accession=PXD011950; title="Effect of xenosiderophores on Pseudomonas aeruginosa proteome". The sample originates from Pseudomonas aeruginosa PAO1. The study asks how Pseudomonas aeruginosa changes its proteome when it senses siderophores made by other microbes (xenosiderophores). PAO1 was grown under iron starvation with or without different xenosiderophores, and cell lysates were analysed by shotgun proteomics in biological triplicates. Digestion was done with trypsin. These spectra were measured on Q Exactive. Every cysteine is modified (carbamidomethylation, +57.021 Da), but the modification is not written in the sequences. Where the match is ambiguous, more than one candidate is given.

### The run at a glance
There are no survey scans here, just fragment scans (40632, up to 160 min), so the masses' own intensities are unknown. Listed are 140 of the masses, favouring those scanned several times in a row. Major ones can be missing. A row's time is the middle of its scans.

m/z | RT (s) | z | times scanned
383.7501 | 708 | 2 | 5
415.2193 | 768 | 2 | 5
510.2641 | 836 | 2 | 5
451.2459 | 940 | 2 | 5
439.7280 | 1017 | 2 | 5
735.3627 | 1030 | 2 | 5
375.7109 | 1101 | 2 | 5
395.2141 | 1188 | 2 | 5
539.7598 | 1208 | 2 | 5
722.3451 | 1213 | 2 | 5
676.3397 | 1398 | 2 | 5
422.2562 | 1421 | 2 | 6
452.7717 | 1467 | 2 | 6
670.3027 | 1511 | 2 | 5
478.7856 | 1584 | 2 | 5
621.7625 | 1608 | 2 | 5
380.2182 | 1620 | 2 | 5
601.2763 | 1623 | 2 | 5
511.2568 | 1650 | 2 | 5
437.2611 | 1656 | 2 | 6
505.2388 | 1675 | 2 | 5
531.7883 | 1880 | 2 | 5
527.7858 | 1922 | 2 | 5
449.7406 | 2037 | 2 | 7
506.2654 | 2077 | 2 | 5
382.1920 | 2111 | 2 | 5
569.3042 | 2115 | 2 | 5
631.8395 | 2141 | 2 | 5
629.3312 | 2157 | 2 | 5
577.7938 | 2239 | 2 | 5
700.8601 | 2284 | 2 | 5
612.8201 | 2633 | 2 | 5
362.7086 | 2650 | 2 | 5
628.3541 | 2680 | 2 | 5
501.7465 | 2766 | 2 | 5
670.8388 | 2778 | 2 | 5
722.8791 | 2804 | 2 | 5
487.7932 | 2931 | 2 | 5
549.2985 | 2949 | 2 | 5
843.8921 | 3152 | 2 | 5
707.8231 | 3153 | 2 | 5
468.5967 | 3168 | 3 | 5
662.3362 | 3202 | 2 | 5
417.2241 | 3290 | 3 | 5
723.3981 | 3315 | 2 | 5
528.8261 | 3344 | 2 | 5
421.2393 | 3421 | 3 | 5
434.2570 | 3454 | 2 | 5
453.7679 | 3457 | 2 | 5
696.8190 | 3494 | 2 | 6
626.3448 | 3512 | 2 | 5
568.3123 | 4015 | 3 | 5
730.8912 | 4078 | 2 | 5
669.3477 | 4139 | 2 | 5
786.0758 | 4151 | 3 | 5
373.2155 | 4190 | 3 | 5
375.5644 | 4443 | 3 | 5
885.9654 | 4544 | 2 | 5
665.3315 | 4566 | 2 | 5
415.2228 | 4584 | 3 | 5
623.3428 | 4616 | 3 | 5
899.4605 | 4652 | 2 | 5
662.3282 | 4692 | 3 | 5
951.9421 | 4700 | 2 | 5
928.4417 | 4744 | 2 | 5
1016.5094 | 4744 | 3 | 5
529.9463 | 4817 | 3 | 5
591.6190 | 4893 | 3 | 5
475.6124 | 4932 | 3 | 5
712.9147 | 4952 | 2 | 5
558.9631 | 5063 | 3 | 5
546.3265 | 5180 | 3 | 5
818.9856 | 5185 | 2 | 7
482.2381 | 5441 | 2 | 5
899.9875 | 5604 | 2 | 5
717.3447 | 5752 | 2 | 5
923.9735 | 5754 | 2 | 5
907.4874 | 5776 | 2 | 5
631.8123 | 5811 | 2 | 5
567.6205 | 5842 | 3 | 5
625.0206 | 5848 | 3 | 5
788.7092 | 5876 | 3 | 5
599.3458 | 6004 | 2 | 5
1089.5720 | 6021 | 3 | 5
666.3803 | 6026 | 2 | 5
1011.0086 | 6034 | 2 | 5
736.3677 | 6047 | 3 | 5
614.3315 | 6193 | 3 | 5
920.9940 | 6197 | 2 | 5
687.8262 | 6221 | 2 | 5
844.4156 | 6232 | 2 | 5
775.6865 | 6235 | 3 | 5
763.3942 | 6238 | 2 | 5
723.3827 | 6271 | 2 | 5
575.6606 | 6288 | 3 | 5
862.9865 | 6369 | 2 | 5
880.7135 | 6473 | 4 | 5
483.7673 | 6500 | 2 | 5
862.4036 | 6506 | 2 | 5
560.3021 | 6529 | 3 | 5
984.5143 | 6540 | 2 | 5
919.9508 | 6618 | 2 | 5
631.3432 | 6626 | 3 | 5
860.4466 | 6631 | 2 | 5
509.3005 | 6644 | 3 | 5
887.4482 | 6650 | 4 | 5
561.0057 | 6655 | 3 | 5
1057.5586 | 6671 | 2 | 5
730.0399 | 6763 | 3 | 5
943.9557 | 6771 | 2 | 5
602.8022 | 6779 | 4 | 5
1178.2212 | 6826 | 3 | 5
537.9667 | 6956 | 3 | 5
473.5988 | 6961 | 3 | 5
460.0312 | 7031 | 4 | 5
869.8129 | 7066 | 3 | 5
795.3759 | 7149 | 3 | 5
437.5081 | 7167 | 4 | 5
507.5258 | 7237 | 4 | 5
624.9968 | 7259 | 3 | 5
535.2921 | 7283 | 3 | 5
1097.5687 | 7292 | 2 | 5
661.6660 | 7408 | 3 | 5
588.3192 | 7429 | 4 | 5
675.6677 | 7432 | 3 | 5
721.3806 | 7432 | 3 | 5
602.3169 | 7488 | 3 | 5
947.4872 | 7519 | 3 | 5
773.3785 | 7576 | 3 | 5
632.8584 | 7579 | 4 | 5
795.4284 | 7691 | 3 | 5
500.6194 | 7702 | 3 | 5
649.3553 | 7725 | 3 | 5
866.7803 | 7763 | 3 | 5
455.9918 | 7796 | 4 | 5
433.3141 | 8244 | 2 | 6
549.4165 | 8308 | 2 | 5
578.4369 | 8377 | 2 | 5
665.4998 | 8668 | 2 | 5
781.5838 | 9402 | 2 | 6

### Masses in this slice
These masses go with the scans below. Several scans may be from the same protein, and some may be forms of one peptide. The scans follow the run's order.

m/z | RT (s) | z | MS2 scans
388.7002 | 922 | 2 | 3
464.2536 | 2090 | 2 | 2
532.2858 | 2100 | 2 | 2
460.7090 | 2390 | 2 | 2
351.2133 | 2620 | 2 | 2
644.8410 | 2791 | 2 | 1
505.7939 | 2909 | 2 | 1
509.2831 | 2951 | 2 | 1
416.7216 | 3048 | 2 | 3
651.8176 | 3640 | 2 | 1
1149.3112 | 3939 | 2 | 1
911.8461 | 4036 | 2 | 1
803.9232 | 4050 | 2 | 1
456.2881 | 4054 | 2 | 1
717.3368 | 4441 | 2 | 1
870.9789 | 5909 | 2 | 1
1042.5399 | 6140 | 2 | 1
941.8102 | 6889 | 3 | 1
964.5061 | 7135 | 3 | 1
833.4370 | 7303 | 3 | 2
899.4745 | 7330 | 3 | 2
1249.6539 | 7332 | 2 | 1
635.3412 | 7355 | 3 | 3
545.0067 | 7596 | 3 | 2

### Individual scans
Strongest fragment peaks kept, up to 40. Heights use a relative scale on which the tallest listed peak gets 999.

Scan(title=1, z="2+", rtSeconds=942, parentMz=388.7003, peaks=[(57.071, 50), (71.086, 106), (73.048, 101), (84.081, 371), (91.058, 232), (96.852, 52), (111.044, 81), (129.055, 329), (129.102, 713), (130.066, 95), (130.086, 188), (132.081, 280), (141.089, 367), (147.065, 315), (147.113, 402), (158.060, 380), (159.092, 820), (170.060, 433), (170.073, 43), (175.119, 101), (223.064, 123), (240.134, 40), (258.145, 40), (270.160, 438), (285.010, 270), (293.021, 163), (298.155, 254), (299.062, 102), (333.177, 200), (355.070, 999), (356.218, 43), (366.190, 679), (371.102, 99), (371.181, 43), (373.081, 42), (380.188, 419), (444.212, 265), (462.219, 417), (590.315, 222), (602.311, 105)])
Rank 1: unidentified

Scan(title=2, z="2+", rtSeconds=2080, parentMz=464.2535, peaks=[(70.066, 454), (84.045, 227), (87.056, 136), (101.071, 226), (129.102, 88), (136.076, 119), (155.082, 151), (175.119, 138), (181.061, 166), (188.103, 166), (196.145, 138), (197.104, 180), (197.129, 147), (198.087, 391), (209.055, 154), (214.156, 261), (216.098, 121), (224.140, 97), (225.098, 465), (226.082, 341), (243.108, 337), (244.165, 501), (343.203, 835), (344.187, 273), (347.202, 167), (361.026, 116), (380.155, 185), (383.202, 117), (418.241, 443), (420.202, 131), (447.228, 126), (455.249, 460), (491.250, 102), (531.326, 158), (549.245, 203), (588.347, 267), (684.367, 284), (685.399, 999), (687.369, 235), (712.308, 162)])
Rank 1: QNPGLAATR (confidence 99%)
From: Heme-transport protein, PhuT (phuT, Q9HV90)
Fragment assignments: 70.066 immonium P | 84.045 immonium Q-NH3 | 87.056 immonium N | 101.071 a1 | 155.082 internal-PG | 175.119 y1 | 225.098 b2-H2O | 226.082 b2-NH3 | 243.108 b2 | 343.203 y7^2 | 347.202 y3 | 380.155 b4-NH3 | 418.241 y4 | 455.249 precursor-H2O^2 | 531.326 y5 | 588.347 y6 | 685.399 y7

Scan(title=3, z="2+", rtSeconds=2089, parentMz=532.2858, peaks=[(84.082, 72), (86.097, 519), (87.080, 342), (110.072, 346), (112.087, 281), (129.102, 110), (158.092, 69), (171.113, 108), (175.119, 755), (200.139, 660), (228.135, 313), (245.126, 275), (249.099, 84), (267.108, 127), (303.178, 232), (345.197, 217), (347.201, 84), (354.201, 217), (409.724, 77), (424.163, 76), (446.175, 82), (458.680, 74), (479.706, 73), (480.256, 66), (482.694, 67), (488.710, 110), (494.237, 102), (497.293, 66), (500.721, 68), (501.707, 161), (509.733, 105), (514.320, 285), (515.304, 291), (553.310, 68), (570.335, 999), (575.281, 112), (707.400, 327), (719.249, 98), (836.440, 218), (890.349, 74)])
Rank 1: NIEHPAQVR (confidence 99%)
From: Beta-hexosaminidase (nagZ, Q9HZK0)
Fragment assignments: 86.097 immonium L/I | 110.072 immonium H | 112.087 immonium R-NH3 | 158.092 y1-NH3 | 175.119 y1 | 200.139 a2 | 228.135 b2 | 249.099 internal-EH-H2O | 267.108 internal-EH | 354.201 y6^2 | 494.237 b4 | 553.310 y5-NH3 | 570.335 y5 | 707.400 y6 | 836.440 y7

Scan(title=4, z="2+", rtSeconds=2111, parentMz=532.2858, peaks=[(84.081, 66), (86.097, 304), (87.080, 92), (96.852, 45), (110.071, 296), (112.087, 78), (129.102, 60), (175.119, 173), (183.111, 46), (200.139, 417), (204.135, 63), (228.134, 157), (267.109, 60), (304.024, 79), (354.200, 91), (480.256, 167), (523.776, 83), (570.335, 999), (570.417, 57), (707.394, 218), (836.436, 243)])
Same precursor as scan 3 and at about the same time. The peaks in common include that scan's b2, y1, y5, y6, y6^2 and y7.
Rank 1: NIEHPAQVR (confidence 99%)
From: Beta-hexosaminidase (nagZ, Q9HZK0)
Fragment assignments: 86.097 immonium L/I | 110.071 immonium H | 112.087 immonium R-NH3 | 175.119 y1 | 200.139 a2 | 228.134 b2 | 267.109 internal-EH | 354.200 y6^2 | 523.776 precursor-NH3^2 | 570.335 y5 | 707.394 y6 | 836.436 y7

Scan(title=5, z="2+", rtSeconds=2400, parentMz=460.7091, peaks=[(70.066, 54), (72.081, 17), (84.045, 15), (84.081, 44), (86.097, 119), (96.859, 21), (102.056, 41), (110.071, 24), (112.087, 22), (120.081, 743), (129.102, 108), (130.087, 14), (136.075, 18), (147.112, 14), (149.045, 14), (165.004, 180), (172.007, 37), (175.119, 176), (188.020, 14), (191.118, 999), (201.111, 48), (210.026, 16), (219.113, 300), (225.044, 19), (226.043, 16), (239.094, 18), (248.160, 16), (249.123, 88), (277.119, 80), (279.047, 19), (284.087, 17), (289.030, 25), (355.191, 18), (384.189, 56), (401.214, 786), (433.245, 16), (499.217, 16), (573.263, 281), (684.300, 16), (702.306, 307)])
Rank 1: AFEGDPER (confidence 95%)
From: Beta-hexosaminidase (nagZ, Q9HZK0)
Fragment assignments: 70.066 immonium P | 84.045 immonium E-H2O | 102.056 immonium E | 112.087 immonium R-NH3 | 120.081 immonium F | 175.119 y1 | 191.118 a2 | 219.113 b2 | 249.123 internal-FE-CO | 277.119 internal-FE | 384.189 y3-NH3 | 401.214 y3 | 499.217 y4-NH3 | 573.263 y5 | 684.300 y6-H2O | 702.306 y6

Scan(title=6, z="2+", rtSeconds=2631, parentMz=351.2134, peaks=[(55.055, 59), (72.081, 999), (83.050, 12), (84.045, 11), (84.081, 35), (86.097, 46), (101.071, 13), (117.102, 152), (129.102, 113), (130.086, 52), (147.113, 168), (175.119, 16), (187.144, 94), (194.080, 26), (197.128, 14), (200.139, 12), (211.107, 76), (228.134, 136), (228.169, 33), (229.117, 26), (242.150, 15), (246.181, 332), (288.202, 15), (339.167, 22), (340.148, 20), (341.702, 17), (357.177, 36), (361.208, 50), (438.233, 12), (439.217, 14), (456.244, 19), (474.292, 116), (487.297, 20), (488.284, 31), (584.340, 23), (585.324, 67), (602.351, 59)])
Rank 1: DLGAVVK (confidence 55%)
From: Probable major facilitator superfamily (MFS) transporter (PA0811, Q9I5C8), if the peptide is right
Fragment assignments: 72.081 immonium V | 84.081 immonium K-NH3 | 86.097 immonium L/I | 129.102 y1-H2O | 130.086 y1-NH3 | 147.113 y1 | 211.107 b2-H2O | 228.134 internal-GAV | 228.169 y2-H2O | 229.117 b2 | 242.150 internal-LGA | 246.181 y2 | 339.167 b4-H2O | 357.177 b4 | 438.233 b5-H2O | 456.244 b5

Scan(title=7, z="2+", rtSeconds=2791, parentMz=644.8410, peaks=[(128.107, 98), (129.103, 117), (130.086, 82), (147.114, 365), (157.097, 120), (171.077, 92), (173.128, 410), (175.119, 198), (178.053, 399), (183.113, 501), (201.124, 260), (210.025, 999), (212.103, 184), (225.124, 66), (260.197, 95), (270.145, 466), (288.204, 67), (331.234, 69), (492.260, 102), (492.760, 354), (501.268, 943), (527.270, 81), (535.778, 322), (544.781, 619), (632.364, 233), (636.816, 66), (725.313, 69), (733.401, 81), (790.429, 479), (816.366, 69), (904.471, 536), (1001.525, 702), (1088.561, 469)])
Rank 1: VTSPNGTTEAAIK (confidence 99%)
From: Pyrroline-5-carboxylate reductase (proC, P22008)
Fragment assignments: 129.103 y1-H2O | 130.086 y1-NH3 | 147.114 y1 | 173.128 a2 | 183.113 b2-H2O | 201.124 b2 | 212.103 internal-PN | 260.197 y2 | 270.145 b3-H2O | 331.234 y3 | 492.260 y10-H2O^2 | 492.760 y10-NH3^2 | 501.268 y10^2 | 535.778 y11-H2O^2 | 544.781 y11^2 | 632.364 y6 | 733.401 y7 | 790.429 y8 | 904.471 y9 | 1001.525 y10 | 1088.561 y11

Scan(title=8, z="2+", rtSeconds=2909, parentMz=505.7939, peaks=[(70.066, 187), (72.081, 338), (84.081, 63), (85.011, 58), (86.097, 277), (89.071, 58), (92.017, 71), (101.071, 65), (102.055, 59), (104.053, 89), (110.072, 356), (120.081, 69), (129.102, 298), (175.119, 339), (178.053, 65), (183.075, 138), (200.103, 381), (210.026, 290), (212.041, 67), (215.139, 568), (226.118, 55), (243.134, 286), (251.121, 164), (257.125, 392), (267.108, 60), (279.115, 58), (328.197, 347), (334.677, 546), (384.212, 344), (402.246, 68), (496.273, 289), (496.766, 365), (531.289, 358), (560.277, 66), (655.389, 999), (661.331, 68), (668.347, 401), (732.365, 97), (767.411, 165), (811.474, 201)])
Rank 1: AQGVPAAQIR (confidence 30%)
From: Pyrroline-5-carboxylate reductase (proC, P22008), if the peptide is right
Fragment assignments: 70.066 immonium P | 72.081 immonium V | 86.097 immonium L/I | 101.071 immonium Q | 175.119 y1 | 183.075 b2-NH3 | 200.103 b2 | 257.125 b3 | 328.197 y6^2 | 655.389 y6 | 811.474 y8
Probably mixed in: EIVHELNR, 2+, precursor 505.28. Ions: 243.134 b2 | 402.246 y3 | 531.289 y4 | 668.347 y5 | 767.411 y6

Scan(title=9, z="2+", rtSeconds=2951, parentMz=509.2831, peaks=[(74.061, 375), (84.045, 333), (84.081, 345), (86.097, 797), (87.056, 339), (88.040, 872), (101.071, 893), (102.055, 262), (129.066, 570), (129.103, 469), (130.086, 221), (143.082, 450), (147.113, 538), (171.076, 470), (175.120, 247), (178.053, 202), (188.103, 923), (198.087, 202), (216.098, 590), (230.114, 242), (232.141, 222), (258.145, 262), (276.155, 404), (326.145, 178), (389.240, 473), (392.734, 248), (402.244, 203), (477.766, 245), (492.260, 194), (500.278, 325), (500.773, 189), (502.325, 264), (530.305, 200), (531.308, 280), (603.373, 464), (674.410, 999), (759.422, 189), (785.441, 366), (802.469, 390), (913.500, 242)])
Rank 1: NTQATLLEK (confidence 99%)
From: Polyphosphate kinase (ppk1, A0A072ZIY4)
Fragment assignments: 74.061 immonium T | 84.045 immonium E-H2O | 84.081 immonium K-NH3 | 86.097 immonium L/I | 87.056 a1 | 101.071 immonium Q | 102.055 immonium E | 129.103 y1-H2O | 130.086 y1-NH3 | 147.113 y1 | 188.103 a2 | 198.087 b2-H2O | 216.098 b2 | 230.114 internal-TQ | 258.145 y2-H2O | 276.155 y2 | 326.145 b3-H2O | 389.240 y3 | 392.734 y7-H2O^2 | 500.278 precursor-H2O^2 | 500.773 precursor-NH3^2 | 502.325 y4 | 603.373 y5 | 674.410 y6 | 785.441 y7-NH3 | 802.469 y7

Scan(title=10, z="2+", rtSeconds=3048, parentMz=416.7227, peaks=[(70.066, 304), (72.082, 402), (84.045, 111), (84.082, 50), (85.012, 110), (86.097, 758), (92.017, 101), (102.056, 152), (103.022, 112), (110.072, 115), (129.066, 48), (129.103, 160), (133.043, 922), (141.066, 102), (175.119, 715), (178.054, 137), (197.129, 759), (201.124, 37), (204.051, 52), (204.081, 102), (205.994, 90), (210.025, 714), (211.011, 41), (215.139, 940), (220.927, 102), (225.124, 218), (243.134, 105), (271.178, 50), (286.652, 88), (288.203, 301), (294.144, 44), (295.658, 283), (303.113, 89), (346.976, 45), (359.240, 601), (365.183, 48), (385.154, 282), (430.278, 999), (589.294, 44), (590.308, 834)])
Rank 1: ELCAAIR (confidence 99%)
From: Beta-hexosaminidase (nagZ, Q9HZK0)
Fragment assignments: 84.045 immonium E-H2O | 86.097 immonium L/I | 102.056 a1 | 133.043 immonium C(cam) | 175.119 y1 | 215.139 a2 | 225.124 b2-H2O | 243.134 b2 | 271.178 y2-NH3 | 288.203 y2 | 295.658 y5^2 | 303.113 internal-CAA | 359.240 y3 | 385.154 b3-H2O | 430.278 y4 | 590.308 y5

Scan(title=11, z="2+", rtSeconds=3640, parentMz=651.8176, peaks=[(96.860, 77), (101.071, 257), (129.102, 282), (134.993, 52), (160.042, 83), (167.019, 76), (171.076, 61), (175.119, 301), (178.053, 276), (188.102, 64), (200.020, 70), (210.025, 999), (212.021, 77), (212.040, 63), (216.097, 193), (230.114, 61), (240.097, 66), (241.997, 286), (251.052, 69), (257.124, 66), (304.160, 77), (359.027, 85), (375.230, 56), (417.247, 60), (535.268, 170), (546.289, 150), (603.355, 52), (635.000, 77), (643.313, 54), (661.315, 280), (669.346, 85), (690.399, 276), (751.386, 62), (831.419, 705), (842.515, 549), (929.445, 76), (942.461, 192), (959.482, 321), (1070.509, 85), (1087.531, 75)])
Rank 1: NTQQGLDEIER (confidence 99%)
From: Polyphosphate kinase (ppk1, A0A072ZIY4)
Fragment assignments: 101.071 immonium Q | 175.119 y1 | 188.102 a2 | 216.097 b2 | 304.160 y2 | 417.247 y3 | 535.268 y9-H2O^2 | 546.289 y4 | 643.313 precursor-NH3^2 | 661.315 y5 | 831.419 y7 | 942.461 y8-NH3 | 959.482 y8 | 1070.509 y9-NH3 | 1087.531 y9

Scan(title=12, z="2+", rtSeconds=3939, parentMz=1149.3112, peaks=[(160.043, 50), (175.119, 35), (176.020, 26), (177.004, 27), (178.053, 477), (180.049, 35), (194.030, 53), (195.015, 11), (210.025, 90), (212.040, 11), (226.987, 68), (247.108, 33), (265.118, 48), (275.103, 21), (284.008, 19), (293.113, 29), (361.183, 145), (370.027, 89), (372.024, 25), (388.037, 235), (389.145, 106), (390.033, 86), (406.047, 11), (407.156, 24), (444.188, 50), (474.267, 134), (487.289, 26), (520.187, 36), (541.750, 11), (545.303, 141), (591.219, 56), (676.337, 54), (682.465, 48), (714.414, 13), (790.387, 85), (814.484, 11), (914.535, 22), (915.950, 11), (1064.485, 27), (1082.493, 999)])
Rank 1: unassigned

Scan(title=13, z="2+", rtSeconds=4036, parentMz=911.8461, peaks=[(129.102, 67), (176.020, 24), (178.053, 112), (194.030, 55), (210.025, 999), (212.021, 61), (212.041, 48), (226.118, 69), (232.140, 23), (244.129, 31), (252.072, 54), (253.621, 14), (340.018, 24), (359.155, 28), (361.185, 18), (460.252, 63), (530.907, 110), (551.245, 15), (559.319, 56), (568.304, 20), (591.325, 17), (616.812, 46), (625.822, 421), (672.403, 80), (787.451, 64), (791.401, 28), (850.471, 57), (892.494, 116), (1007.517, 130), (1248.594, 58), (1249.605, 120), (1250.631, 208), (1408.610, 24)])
Rank 1: none found

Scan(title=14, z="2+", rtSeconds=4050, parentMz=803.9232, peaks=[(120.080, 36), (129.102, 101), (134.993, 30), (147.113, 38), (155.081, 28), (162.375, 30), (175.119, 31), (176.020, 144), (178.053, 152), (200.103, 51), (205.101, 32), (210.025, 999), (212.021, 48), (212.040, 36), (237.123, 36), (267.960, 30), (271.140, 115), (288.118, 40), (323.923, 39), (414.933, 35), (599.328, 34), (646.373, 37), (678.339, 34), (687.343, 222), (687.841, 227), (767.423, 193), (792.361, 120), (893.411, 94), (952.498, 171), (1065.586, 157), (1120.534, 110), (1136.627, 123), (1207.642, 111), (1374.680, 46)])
Rank 1: EAAQAALGQPAHIMAK (confidence 90%)
From: Polyphosphate kinase (ppk1, A0A072ZIY4)
Fragment assignments: 129.102 y1-H2O | 147.113 y1 | 271.140 internal-AAQ | 599.328 y5 | 767.423 y7 | 952.498 y9 | 1065.586 y10 | 1136.627 y11 | 1207.642 y12

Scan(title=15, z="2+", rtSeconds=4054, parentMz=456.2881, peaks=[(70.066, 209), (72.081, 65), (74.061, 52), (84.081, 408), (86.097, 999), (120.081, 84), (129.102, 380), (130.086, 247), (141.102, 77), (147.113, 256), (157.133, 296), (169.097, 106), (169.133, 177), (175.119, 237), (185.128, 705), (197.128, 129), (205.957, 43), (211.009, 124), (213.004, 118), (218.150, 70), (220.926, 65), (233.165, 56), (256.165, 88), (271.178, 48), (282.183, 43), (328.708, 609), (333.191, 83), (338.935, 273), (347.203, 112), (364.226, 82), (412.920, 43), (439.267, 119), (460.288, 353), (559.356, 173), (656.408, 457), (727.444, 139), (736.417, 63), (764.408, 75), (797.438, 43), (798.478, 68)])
Rank 1: LAAPVLTAR (confidence 99%)
From: Polyphosphate kinase (ppk1, A0A072ZIY4)
Fragment assignments: 70.066 immonium P | 72.081 immonium V | 74.061 immonium T | 86.097 immonium L/I | 141.102 internal-AP-CO | 157.133 a2 | 169.097 internal-AP | 169.133 internal-PV-CO | 175.119 y1 | 185.128 b2 | 197.128 internal-PV | 256.165 b3 | 271.178 y5-H2O^2 | 328.708 y6^2 | 347.203 y3 | 364.226 y7^2 | 460.288 y4 | 559.356 y5 | 656.408 y6 | 727.444 y7 | 798.478 y8

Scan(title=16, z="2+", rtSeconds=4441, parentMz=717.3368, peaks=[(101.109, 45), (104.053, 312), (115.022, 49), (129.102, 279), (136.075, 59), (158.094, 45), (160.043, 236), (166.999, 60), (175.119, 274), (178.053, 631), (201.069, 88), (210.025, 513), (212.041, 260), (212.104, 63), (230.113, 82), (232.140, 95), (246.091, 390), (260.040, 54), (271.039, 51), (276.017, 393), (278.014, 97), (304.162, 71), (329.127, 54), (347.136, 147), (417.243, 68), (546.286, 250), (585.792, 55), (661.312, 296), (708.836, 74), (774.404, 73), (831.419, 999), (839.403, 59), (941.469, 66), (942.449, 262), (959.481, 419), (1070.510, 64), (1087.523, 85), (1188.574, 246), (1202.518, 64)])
Relative to scan 11, this peptide measures about 131.04 Da heavier. Shared peaks include scan 11's y1, y2, y3, y4, y5, y7, y8 and y9. Shifted by that mass: scan 11's b2 to 347.136 (b3 here).
Rank 1: MNTQQGLDEIER (confidence 99%)
From: Polyphosphate kinase (ppk1, A0A072ZIY4)
Fragment assignments: 104.053 immonium M | 158.094 y1-NH3 | 175.119 y1 | 212.104 internal-TQ-H2O | 230.113 internal-TQ | 246.091 b2 | 304.162 y2 | 329.127 b3-H2O | 347.136 b3 | 417.243 y3 | 546.286 y4 | 585.792 y10-H2O^2 | 661.312 y5 | 708.836 precursor-NH3^2 | 774.404 y6 | 831.419 y7 | 941.469 y8-H2O | 942.449 y8-NH3 | 959.481 y8 | 1070.510 y9-NH3 | 1087.523 y9 | 1188.574 y10

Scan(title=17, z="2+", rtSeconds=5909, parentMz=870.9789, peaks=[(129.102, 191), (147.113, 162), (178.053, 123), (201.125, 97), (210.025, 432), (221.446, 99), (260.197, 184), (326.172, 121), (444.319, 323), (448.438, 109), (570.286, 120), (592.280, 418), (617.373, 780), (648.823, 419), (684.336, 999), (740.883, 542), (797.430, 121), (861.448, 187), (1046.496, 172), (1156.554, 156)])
Rank 1: not identified

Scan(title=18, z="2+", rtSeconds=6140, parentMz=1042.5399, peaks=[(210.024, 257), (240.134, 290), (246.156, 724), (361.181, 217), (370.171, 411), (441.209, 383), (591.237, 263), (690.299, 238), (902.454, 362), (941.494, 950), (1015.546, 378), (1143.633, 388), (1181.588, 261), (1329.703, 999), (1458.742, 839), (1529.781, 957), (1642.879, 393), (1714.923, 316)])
Rank 1: unknown

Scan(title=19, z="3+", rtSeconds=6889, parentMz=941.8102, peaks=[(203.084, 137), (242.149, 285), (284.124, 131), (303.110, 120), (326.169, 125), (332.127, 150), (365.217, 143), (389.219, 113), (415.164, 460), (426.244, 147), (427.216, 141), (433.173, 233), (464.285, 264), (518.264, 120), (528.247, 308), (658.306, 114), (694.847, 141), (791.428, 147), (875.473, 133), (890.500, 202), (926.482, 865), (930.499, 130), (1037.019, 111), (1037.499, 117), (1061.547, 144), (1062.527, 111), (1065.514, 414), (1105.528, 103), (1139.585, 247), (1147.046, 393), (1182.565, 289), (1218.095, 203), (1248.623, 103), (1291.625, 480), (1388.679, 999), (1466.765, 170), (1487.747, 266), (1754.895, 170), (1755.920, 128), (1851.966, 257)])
Rank 1: MAETIPVETPPAVVPSVDDSSLYIHR (confidence 90%)
From: Polyphosphate kinase (ppk1, A0A072ZIY4)
Fragment assignments: 203.084 b2 | 326.169 internal-PVE | 332.127 b3 | 365.217 internal-PPAV | 415.164 b4-H2O | 427.216 internal-PVET | 433.173 b4 | 464.285 internal-PPAVV | 528.247 b5-H2O | 694.847 y12^2 | 875.473 y7 | 926.482 y17^2 | 1105.528 y9 | 1139.585 y21^2 | 1291.625 y11 | 1388.679 y12 | 1487.747 y13 | 1754.895 y16 | 1851.966 y17

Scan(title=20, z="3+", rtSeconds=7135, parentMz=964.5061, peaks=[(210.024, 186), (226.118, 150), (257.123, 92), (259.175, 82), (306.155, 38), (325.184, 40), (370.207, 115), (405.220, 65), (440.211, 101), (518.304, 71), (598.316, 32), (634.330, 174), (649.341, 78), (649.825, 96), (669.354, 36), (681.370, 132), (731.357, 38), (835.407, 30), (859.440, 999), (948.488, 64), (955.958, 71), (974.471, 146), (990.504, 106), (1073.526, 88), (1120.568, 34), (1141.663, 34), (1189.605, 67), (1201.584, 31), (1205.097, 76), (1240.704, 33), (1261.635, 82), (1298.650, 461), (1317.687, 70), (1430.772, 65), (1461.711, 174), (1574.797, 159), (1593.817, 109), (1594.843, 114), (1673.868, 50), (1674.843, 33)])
Rank 1: LAGQLDALMPAHVIYPQVDPQPAGFSR (confidence 90%)
From: Beta-hexosaminidase (nagZ, Q9HZK0)
Fragment assignments: 226.118 internal-PQ | 257.123 internal-AGQ | 306.155 internal-PAH | 325.184 internal-PQV | 370.207 b4 | 405.220 internal-PAHV | 440.211 internal-PQVD | 518.304 internal-PAHVI | 598.316 b6 | 634.330 y6 | 649.825 y12^2 | 669.354 b7 | 681.370 internal-PAHVIY | 731.357 y13^2 | 859.440 y8 | 974.471 y9 | 1073.526 y10 | 1120.568 b21-H2O^2 | 1201.584 y11 | 1205.097 y22^2 | 1261.635 y23^2 | 1298.650 y12 | 1317.687 b13 | 1430.772 b14 | 1461.711 y13 | 1574.797 y14 | 1593.817 b15 | 1673.868 y15

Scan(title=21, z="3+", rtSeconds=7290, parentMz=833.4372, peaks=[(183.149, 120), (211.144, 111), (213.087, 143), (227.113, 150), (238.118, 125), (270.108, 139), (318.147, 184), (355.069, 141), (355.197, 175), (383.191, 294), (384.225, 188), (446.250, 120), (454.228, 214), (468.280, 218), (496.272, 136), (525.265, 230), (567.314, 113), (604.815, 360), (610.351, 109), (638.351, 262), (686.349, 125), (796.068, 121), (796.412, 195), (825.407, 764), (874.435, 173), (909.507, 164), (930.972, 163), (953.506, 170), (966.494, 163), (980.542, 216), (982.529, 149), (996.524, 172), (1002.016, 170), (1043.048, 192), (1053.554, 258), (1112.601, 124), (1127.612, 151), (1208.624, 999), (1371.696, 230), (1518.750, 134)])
Rank 1: LPDGLAALSAAFYPSAKPLSTEAAH (confidence 99%)
From: Heme-transport protein, PhuT (phuT, Q9HV90)
Fragment assignments: 183.149 a2 | 211.144 b2 | 213.087 internal-PD | 227.113 y2 | 270.108 internal-PDG | 355.197 a4 | 383.191 b4 | 384.225 internal-PSAK | 454.228 internal-PDGLA | 468.280 a5 | 496.272 b5 | 525.265 internal-PDGLAA | 567.314 b6 | 604.815 y12^2 | 610.351 a7 | 638.351 b7 | 686.349 y13^2 | 825.407 y8 | 874.435 y17^2 | 909.507 b10 | 930.972 y18^2 | 953.506 y9 | 966.494 y19^2 | 980.542 b11 | 1002.016 y20^2 | 1127.612 b12 | 1208.624 y12 | 1371.696 y13 | 1518.750 y14

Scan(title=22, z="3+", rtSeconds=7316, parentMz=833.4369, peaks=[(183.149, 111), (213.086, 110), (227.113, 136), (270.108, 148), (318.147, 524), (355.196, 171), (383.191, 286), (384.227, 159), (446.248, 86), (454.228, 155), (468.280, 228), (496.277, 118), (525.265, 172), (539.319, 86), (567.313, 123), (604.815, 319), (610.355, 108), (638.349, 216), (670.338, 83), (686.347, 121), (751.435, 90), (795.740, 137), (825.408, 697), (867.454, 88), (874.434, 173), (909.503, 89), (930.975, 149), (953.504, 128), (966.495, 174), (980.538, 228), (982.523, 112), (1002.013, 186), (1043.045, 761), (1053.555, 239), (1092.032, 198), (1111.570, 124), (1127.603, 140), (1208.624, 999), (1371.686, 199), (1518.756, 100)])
The same precursor as scan 21 and at about the same time. Recurring here: that scan's y12^2, y13, y13^2, y14, y17^2, y18^2, y19^2 and y20^2.
Rank 1: LPDGLAALSAAFYPSAKPLSTEAAH (confidence 99%)
From: Heme-transport protein, PhuT (phuT, Q9HV90)
Fragment assignments: 183.149 a2 | 213.086 internal-PD | 227.113 y2 | 270.108 internal-PDG | 355.196 a4 | 383.191 b4 | 454.228 internal-PDGLA | 468.280 a5 | 496.277 b5 | 525.265 internal-PDGLAA | 539.319 a6 | 567.313 b6 | 604.815 y12^2 | 610.355 a7 | 638.349 b7 | 686.347 y13^2 | 751.435 b8 | 795.740 y24^3 | 825.408 y8 | 874.434 y17^2 | 909.503 b10 | 930.975 y18^2 | 953.504 y9 | 966.495 y19^2 | 980.538 b11 | 1002.013 y20^2 | 1111.570 y11 | 1127.603 b12 | 1208.624 y12 | 1371.686 y13 | 1518.756 y14

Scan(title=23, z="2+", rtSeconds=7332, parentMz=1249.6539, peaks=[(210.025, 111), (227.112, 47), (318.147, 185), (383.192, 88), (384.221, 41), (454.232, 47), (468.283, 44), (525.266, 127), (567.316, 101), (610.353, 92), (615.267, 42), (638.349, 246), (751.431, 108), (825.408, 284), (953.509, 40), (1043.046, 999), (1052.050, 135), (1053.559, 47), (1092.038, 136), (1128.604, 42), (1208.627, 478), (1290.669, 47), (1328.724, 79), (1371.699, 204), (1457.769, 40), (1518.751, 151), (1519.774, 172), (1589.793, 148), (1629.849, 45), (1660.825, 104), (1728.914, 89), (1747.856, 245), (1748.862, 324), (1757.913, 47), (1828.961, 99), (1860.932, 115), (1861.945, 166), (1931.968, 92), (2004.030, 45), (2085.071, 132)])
Same neutral mass as scan 21, at another charge. Recurring here: scan 21's b6, b7, y2, y8, y9, y12, y13 and y14.
Rank 1: LPDGLAALSAAFYPSAKPLSTEAAH (confidence 99%)
From: Heme-transport protein, PhuT (phuT, Q9HV90)
Fragment assignments: 227.112 y2 | 383.192 b4 | 384.221 internal-PSAK | 454.232 internal-PDGLA | 525.266 internal-PDGLAA | 567.316 b6 | 610.353 a7 | 615.267 y6 | 638.349 b7 | 751.431 b8 | 825.408 y8 | 953.509 y9 | 1208.627 y12 | 1290.669 b13 | 1371.699 y13 | 1518.751 y14 | 1589.793 y15 | 1660.825 y16 | 1747.856 y17 | 1748.862 y17 iso1 | 1860.932 y18 | 1861.945 y18 iso1 | 1931.968 y19

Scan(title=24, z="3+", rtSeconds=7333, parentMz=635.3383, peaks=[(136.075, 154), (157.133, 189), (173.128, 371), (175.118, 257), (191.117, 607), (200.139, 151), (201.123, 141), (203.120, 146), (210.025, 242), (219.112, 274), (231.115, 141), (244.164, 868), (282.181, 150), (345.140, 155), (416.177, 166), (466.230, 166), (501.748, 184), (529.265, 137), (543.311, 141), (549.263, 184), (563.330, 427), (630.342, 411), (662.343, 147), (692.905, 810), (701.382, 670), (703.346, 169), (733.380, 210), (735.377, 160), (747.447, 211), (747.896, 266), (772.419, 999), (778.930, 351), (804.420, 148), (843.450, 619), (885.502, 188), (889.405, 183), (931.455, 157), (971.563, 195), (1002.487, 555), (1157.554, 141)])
Rank 1: AFEGDPERAALLAGAFIR (confidence 90%)
From: Beta-hexosaminidase (nagZ, Q9HZK0)
Fragment assignments: 175.118 y1 | 191.117 a2 | 219.112 b2 | 563.330 y5 | 662.343 b13-H2O^2 | 692.905 y13^2 | 735.377 b15^2 | 747.447 y7 | 778.930 y15^2 | 843.450 y16^2 | 1157.554 b11

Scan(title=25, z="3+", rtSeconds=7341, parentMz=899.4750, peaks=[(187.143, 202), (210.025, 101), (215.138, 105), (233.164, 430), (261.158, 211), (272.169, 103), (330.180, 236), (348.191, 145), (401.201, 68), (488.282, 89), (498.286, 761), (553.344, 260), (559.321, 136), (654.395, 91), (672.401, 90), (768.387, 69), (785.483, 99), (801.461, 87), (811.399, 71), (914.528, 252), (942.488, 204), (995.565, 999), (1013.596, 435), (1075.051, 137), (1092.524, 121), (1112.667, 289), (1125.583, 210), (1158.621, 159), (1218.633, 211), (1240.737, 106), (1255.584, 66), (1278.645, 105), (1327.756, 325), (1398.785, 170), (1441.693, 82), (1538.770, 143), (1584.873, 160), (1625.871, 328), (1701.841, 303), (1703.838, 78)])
Rank 1: LFSVTGLESHPELQYPPFTPAIPR (confidence 90%)
From: Polyphosphate kinase (ppk1, A0A072ZIY4)
Fragment assignments: 233.164 a2 | 261.158 b2 | 272.169 y2 | 330.180 b3-H2O | 348.191 b3 | 401.201 internal-TGLE | 498.286 y9^2 | 553.344 y5 | 654.395 y6 | 801.461 y7 | 995.565 y9 | 1075.051 y19^2 | 1125.583 y20^2 | 1158.621 y10 | 1218.633 y22^2 | 1538.770 b14 | 1625.871 y14 | 1701.841 b15

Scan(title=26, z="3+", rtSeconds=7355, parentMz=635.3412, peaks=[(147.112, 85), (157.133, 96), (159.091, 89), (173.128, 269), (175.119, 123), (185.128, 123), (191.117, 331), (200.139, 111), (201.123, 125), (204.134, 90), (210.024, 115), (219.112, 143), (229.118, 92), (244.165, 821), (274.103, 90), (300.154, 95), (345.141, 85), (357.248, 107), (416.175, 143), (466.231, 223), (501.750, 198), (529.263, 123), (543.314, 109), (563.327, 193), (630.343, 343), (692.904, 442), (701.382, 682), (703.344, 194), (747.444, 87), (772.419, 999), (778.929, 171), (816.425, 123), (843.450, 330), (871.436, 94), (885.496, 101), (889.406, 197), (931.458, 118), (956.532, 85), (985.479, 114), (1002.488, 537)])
Same precursor as scan 24 and at about the same time. Recurring here: scan 24's b2, y1, y5, y7, y13^2, y15^2 and y16^2.
Rank 1: AFEGDPERAALLAGAFIR (confidence 90%)
From: Beta-hexosaminidase (nagZ, Q9HZK0)
Fragment assignments: 175.119 y1 | 191.117 a2 | 219.112 b2 | 563.327 y5 | 692.904 y13^2 | 747.444 y7 | 778.929 y15^2 | 843.450 y16^2

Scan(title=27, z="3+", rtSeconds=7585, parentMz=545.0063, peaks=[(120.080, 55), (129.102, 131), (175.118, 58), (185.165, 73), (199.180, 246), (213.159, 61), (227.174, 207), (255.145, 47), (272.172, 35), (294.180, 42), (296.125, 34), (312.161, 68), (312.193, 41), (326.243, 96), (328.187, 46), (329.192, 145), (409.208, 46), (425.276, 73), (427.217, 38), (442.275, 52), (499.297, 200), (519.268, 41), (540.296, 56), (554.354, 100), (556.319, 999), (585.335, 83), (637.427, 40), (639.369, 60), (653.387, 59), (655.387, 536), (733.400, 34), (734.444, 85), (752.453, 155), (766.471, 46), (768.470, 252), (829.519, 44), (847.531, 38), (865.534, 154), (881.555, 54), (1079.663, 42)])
Rank 1: LLVLDPTLLVGGLGPR (confidence 99%)
From: Heme-transport protein, PhuT (phuT, Q9HV90)
Fragment assignments: 175.118 y1 | 185.165 internal-LV-CO | 199.180 a2 | 213.159 internal-LV | 227.174 b2 | 255.145 y2-NH3 | 272.172 y2 | 294.180 internal-PTL-H2O | 312.193 internal-PTL | 326.243 b3 | 328.187 internal-VLD | 329.192 y3 | 425.276 internal-PTLL | 427.217 internal-LDPT | 442.275 y4 | 499.297 y5 | 554.354 b5 | 556.319 y6 | 655.387 y7 | 734.444 b7-H2O | 752.453 b7 | 768.470 y8 | 847.531 b8-H2O | 865.534 b8 | 881.555 y9 | 1079.663 y11

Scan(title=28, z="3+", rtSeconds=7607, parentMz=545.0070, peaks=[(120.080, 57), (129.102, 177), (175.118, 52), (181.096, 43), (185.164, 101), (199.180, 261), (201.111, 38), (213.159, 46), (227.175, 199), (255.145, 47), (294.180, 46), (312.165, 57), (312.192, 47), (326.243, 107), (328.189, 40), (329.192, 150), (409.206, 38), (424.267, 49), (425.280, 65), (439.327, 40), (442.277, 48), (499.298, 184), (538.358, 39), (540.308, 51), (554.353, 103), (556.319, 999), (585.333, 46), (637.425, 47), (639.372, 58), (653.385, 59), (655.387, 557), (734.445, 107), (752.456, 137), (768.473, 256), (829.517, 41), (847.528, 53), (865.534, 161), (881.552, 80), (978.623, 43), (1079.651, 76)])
The same precursor as scan 27 and at about the same time. Recurring here: that scan's y3, y4, y5, y6, y7, y8, y9 and y11.
Rank 1: LLVLDPTLLVGGLGPR (confidence 99%)
From: Heme-transport protein, PhuT (phuT, Q9HV90)
Fragment assignments: 175.118 y1 | 185.164 internal-LV-CO | 199.180 a2 | 213.159 internal-LV | 227.175 b2 | 255.145 y2-NH3 | 294.180 internal-PTL-H2O | 312.165 y3-NH3 | 312.192 internal-PTL | 326.243 b3 | 328.189 internal-VLD | 329.192 y3 | 424.267 y4-H2O | 439.327 b4 | 442.277 y4 | 499.298 y5 | 554.353 b5 | 556.319 y6 | 655.387 y7 | 734.445 b7-H2O | 752.456 b7 | 768.473 y8 | 847.528 b8-H2O | 865.534 b8 | 881.552 y9 | 978.623 b9 | 1079.651 y11

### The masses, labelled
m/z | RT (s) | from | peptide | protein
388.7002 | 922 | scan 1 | unknown | -
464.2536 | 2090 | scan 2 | QNPGLAATR | phuT
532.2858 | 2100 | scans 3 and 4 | NIEHPAQVR | nagZ
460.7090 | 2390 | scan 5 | AFEGDPER | nagZ
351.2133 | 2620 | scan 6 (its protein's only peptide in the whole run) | DLGAVVK (uncertain) | Probable major facilitator superfamily (MFS) transporter (Q9I5C8), if the peptide is right (rests on one peptide)
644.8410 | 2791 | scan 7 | VTSPNGTTEAAIK | proC
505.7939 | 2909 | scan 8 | AQGVPAAQIR (only a guess) | proC, if the peptide is right
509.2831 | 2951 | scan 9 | NTQATLLEK | ppk1
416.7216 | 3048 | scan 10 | ELCAAIR | nagZ
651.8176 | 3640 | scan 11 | NTQQGLDEIER | ppk1
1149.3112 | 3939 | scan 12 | unknown | -
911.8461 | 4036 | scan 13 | unknown | -
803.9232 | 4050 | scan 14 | EAAQAALGQPAHIMAK | ppk1
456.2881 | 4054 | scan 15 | LAAPVLTAR | ppk1
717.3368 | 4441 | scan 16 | MNTQQGLDEIER | ppk1
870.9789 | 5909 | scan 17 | unknown | -
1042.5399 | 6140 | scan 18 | unknown | -
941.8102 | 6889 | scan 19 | MAETIPVETPPAVVPSVDDSSLYIHR | ppk1
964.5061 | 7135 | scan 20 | LAGQLDALMPAHVIYPQVDPQPAGFSR | nagZ
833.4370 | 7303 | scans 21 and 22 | LPDGLAALSAAFYPSAKPLSTEAAH | phuT
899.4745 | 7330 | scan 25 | LFSVTGLESHPELQYPPFTPAIPR | ppk1
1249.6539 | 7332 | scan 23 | LPDGLAALSAAFYPSAKPLSTEAAH | phuT
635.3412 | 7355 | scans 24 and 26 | AFEGDPERAALLAGAFIR | nagZ
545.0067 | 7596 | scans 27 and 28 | LLVLDPTLLVGGLGPR | phuT

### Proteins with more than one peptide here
- Scans 2, 21, 22, 23, 27 and 28: 3 peptides of Heme-transport protein, PhuT (phuT, Q9HV90). These scans cover residues 242-250 and 257-297 of its 297 residues.
- Scans 3, 4, 5, 10, 20, 24 and 26: 5 peptides of Beta-hexosaminidase (nagZ, Q9HZK0). These scans cover residues 36-51, 132-149 and 198-224 of its 332 residues.
- Scans 9, 11, 14, 15, 16, 19 and 25: 7 peptides of Polyphosphate kinase (ppk1, A0A072ZIY4). These scans cover residues 1-12, 31-56, 347-370, 567-582 and 719-736 of its 736 residues.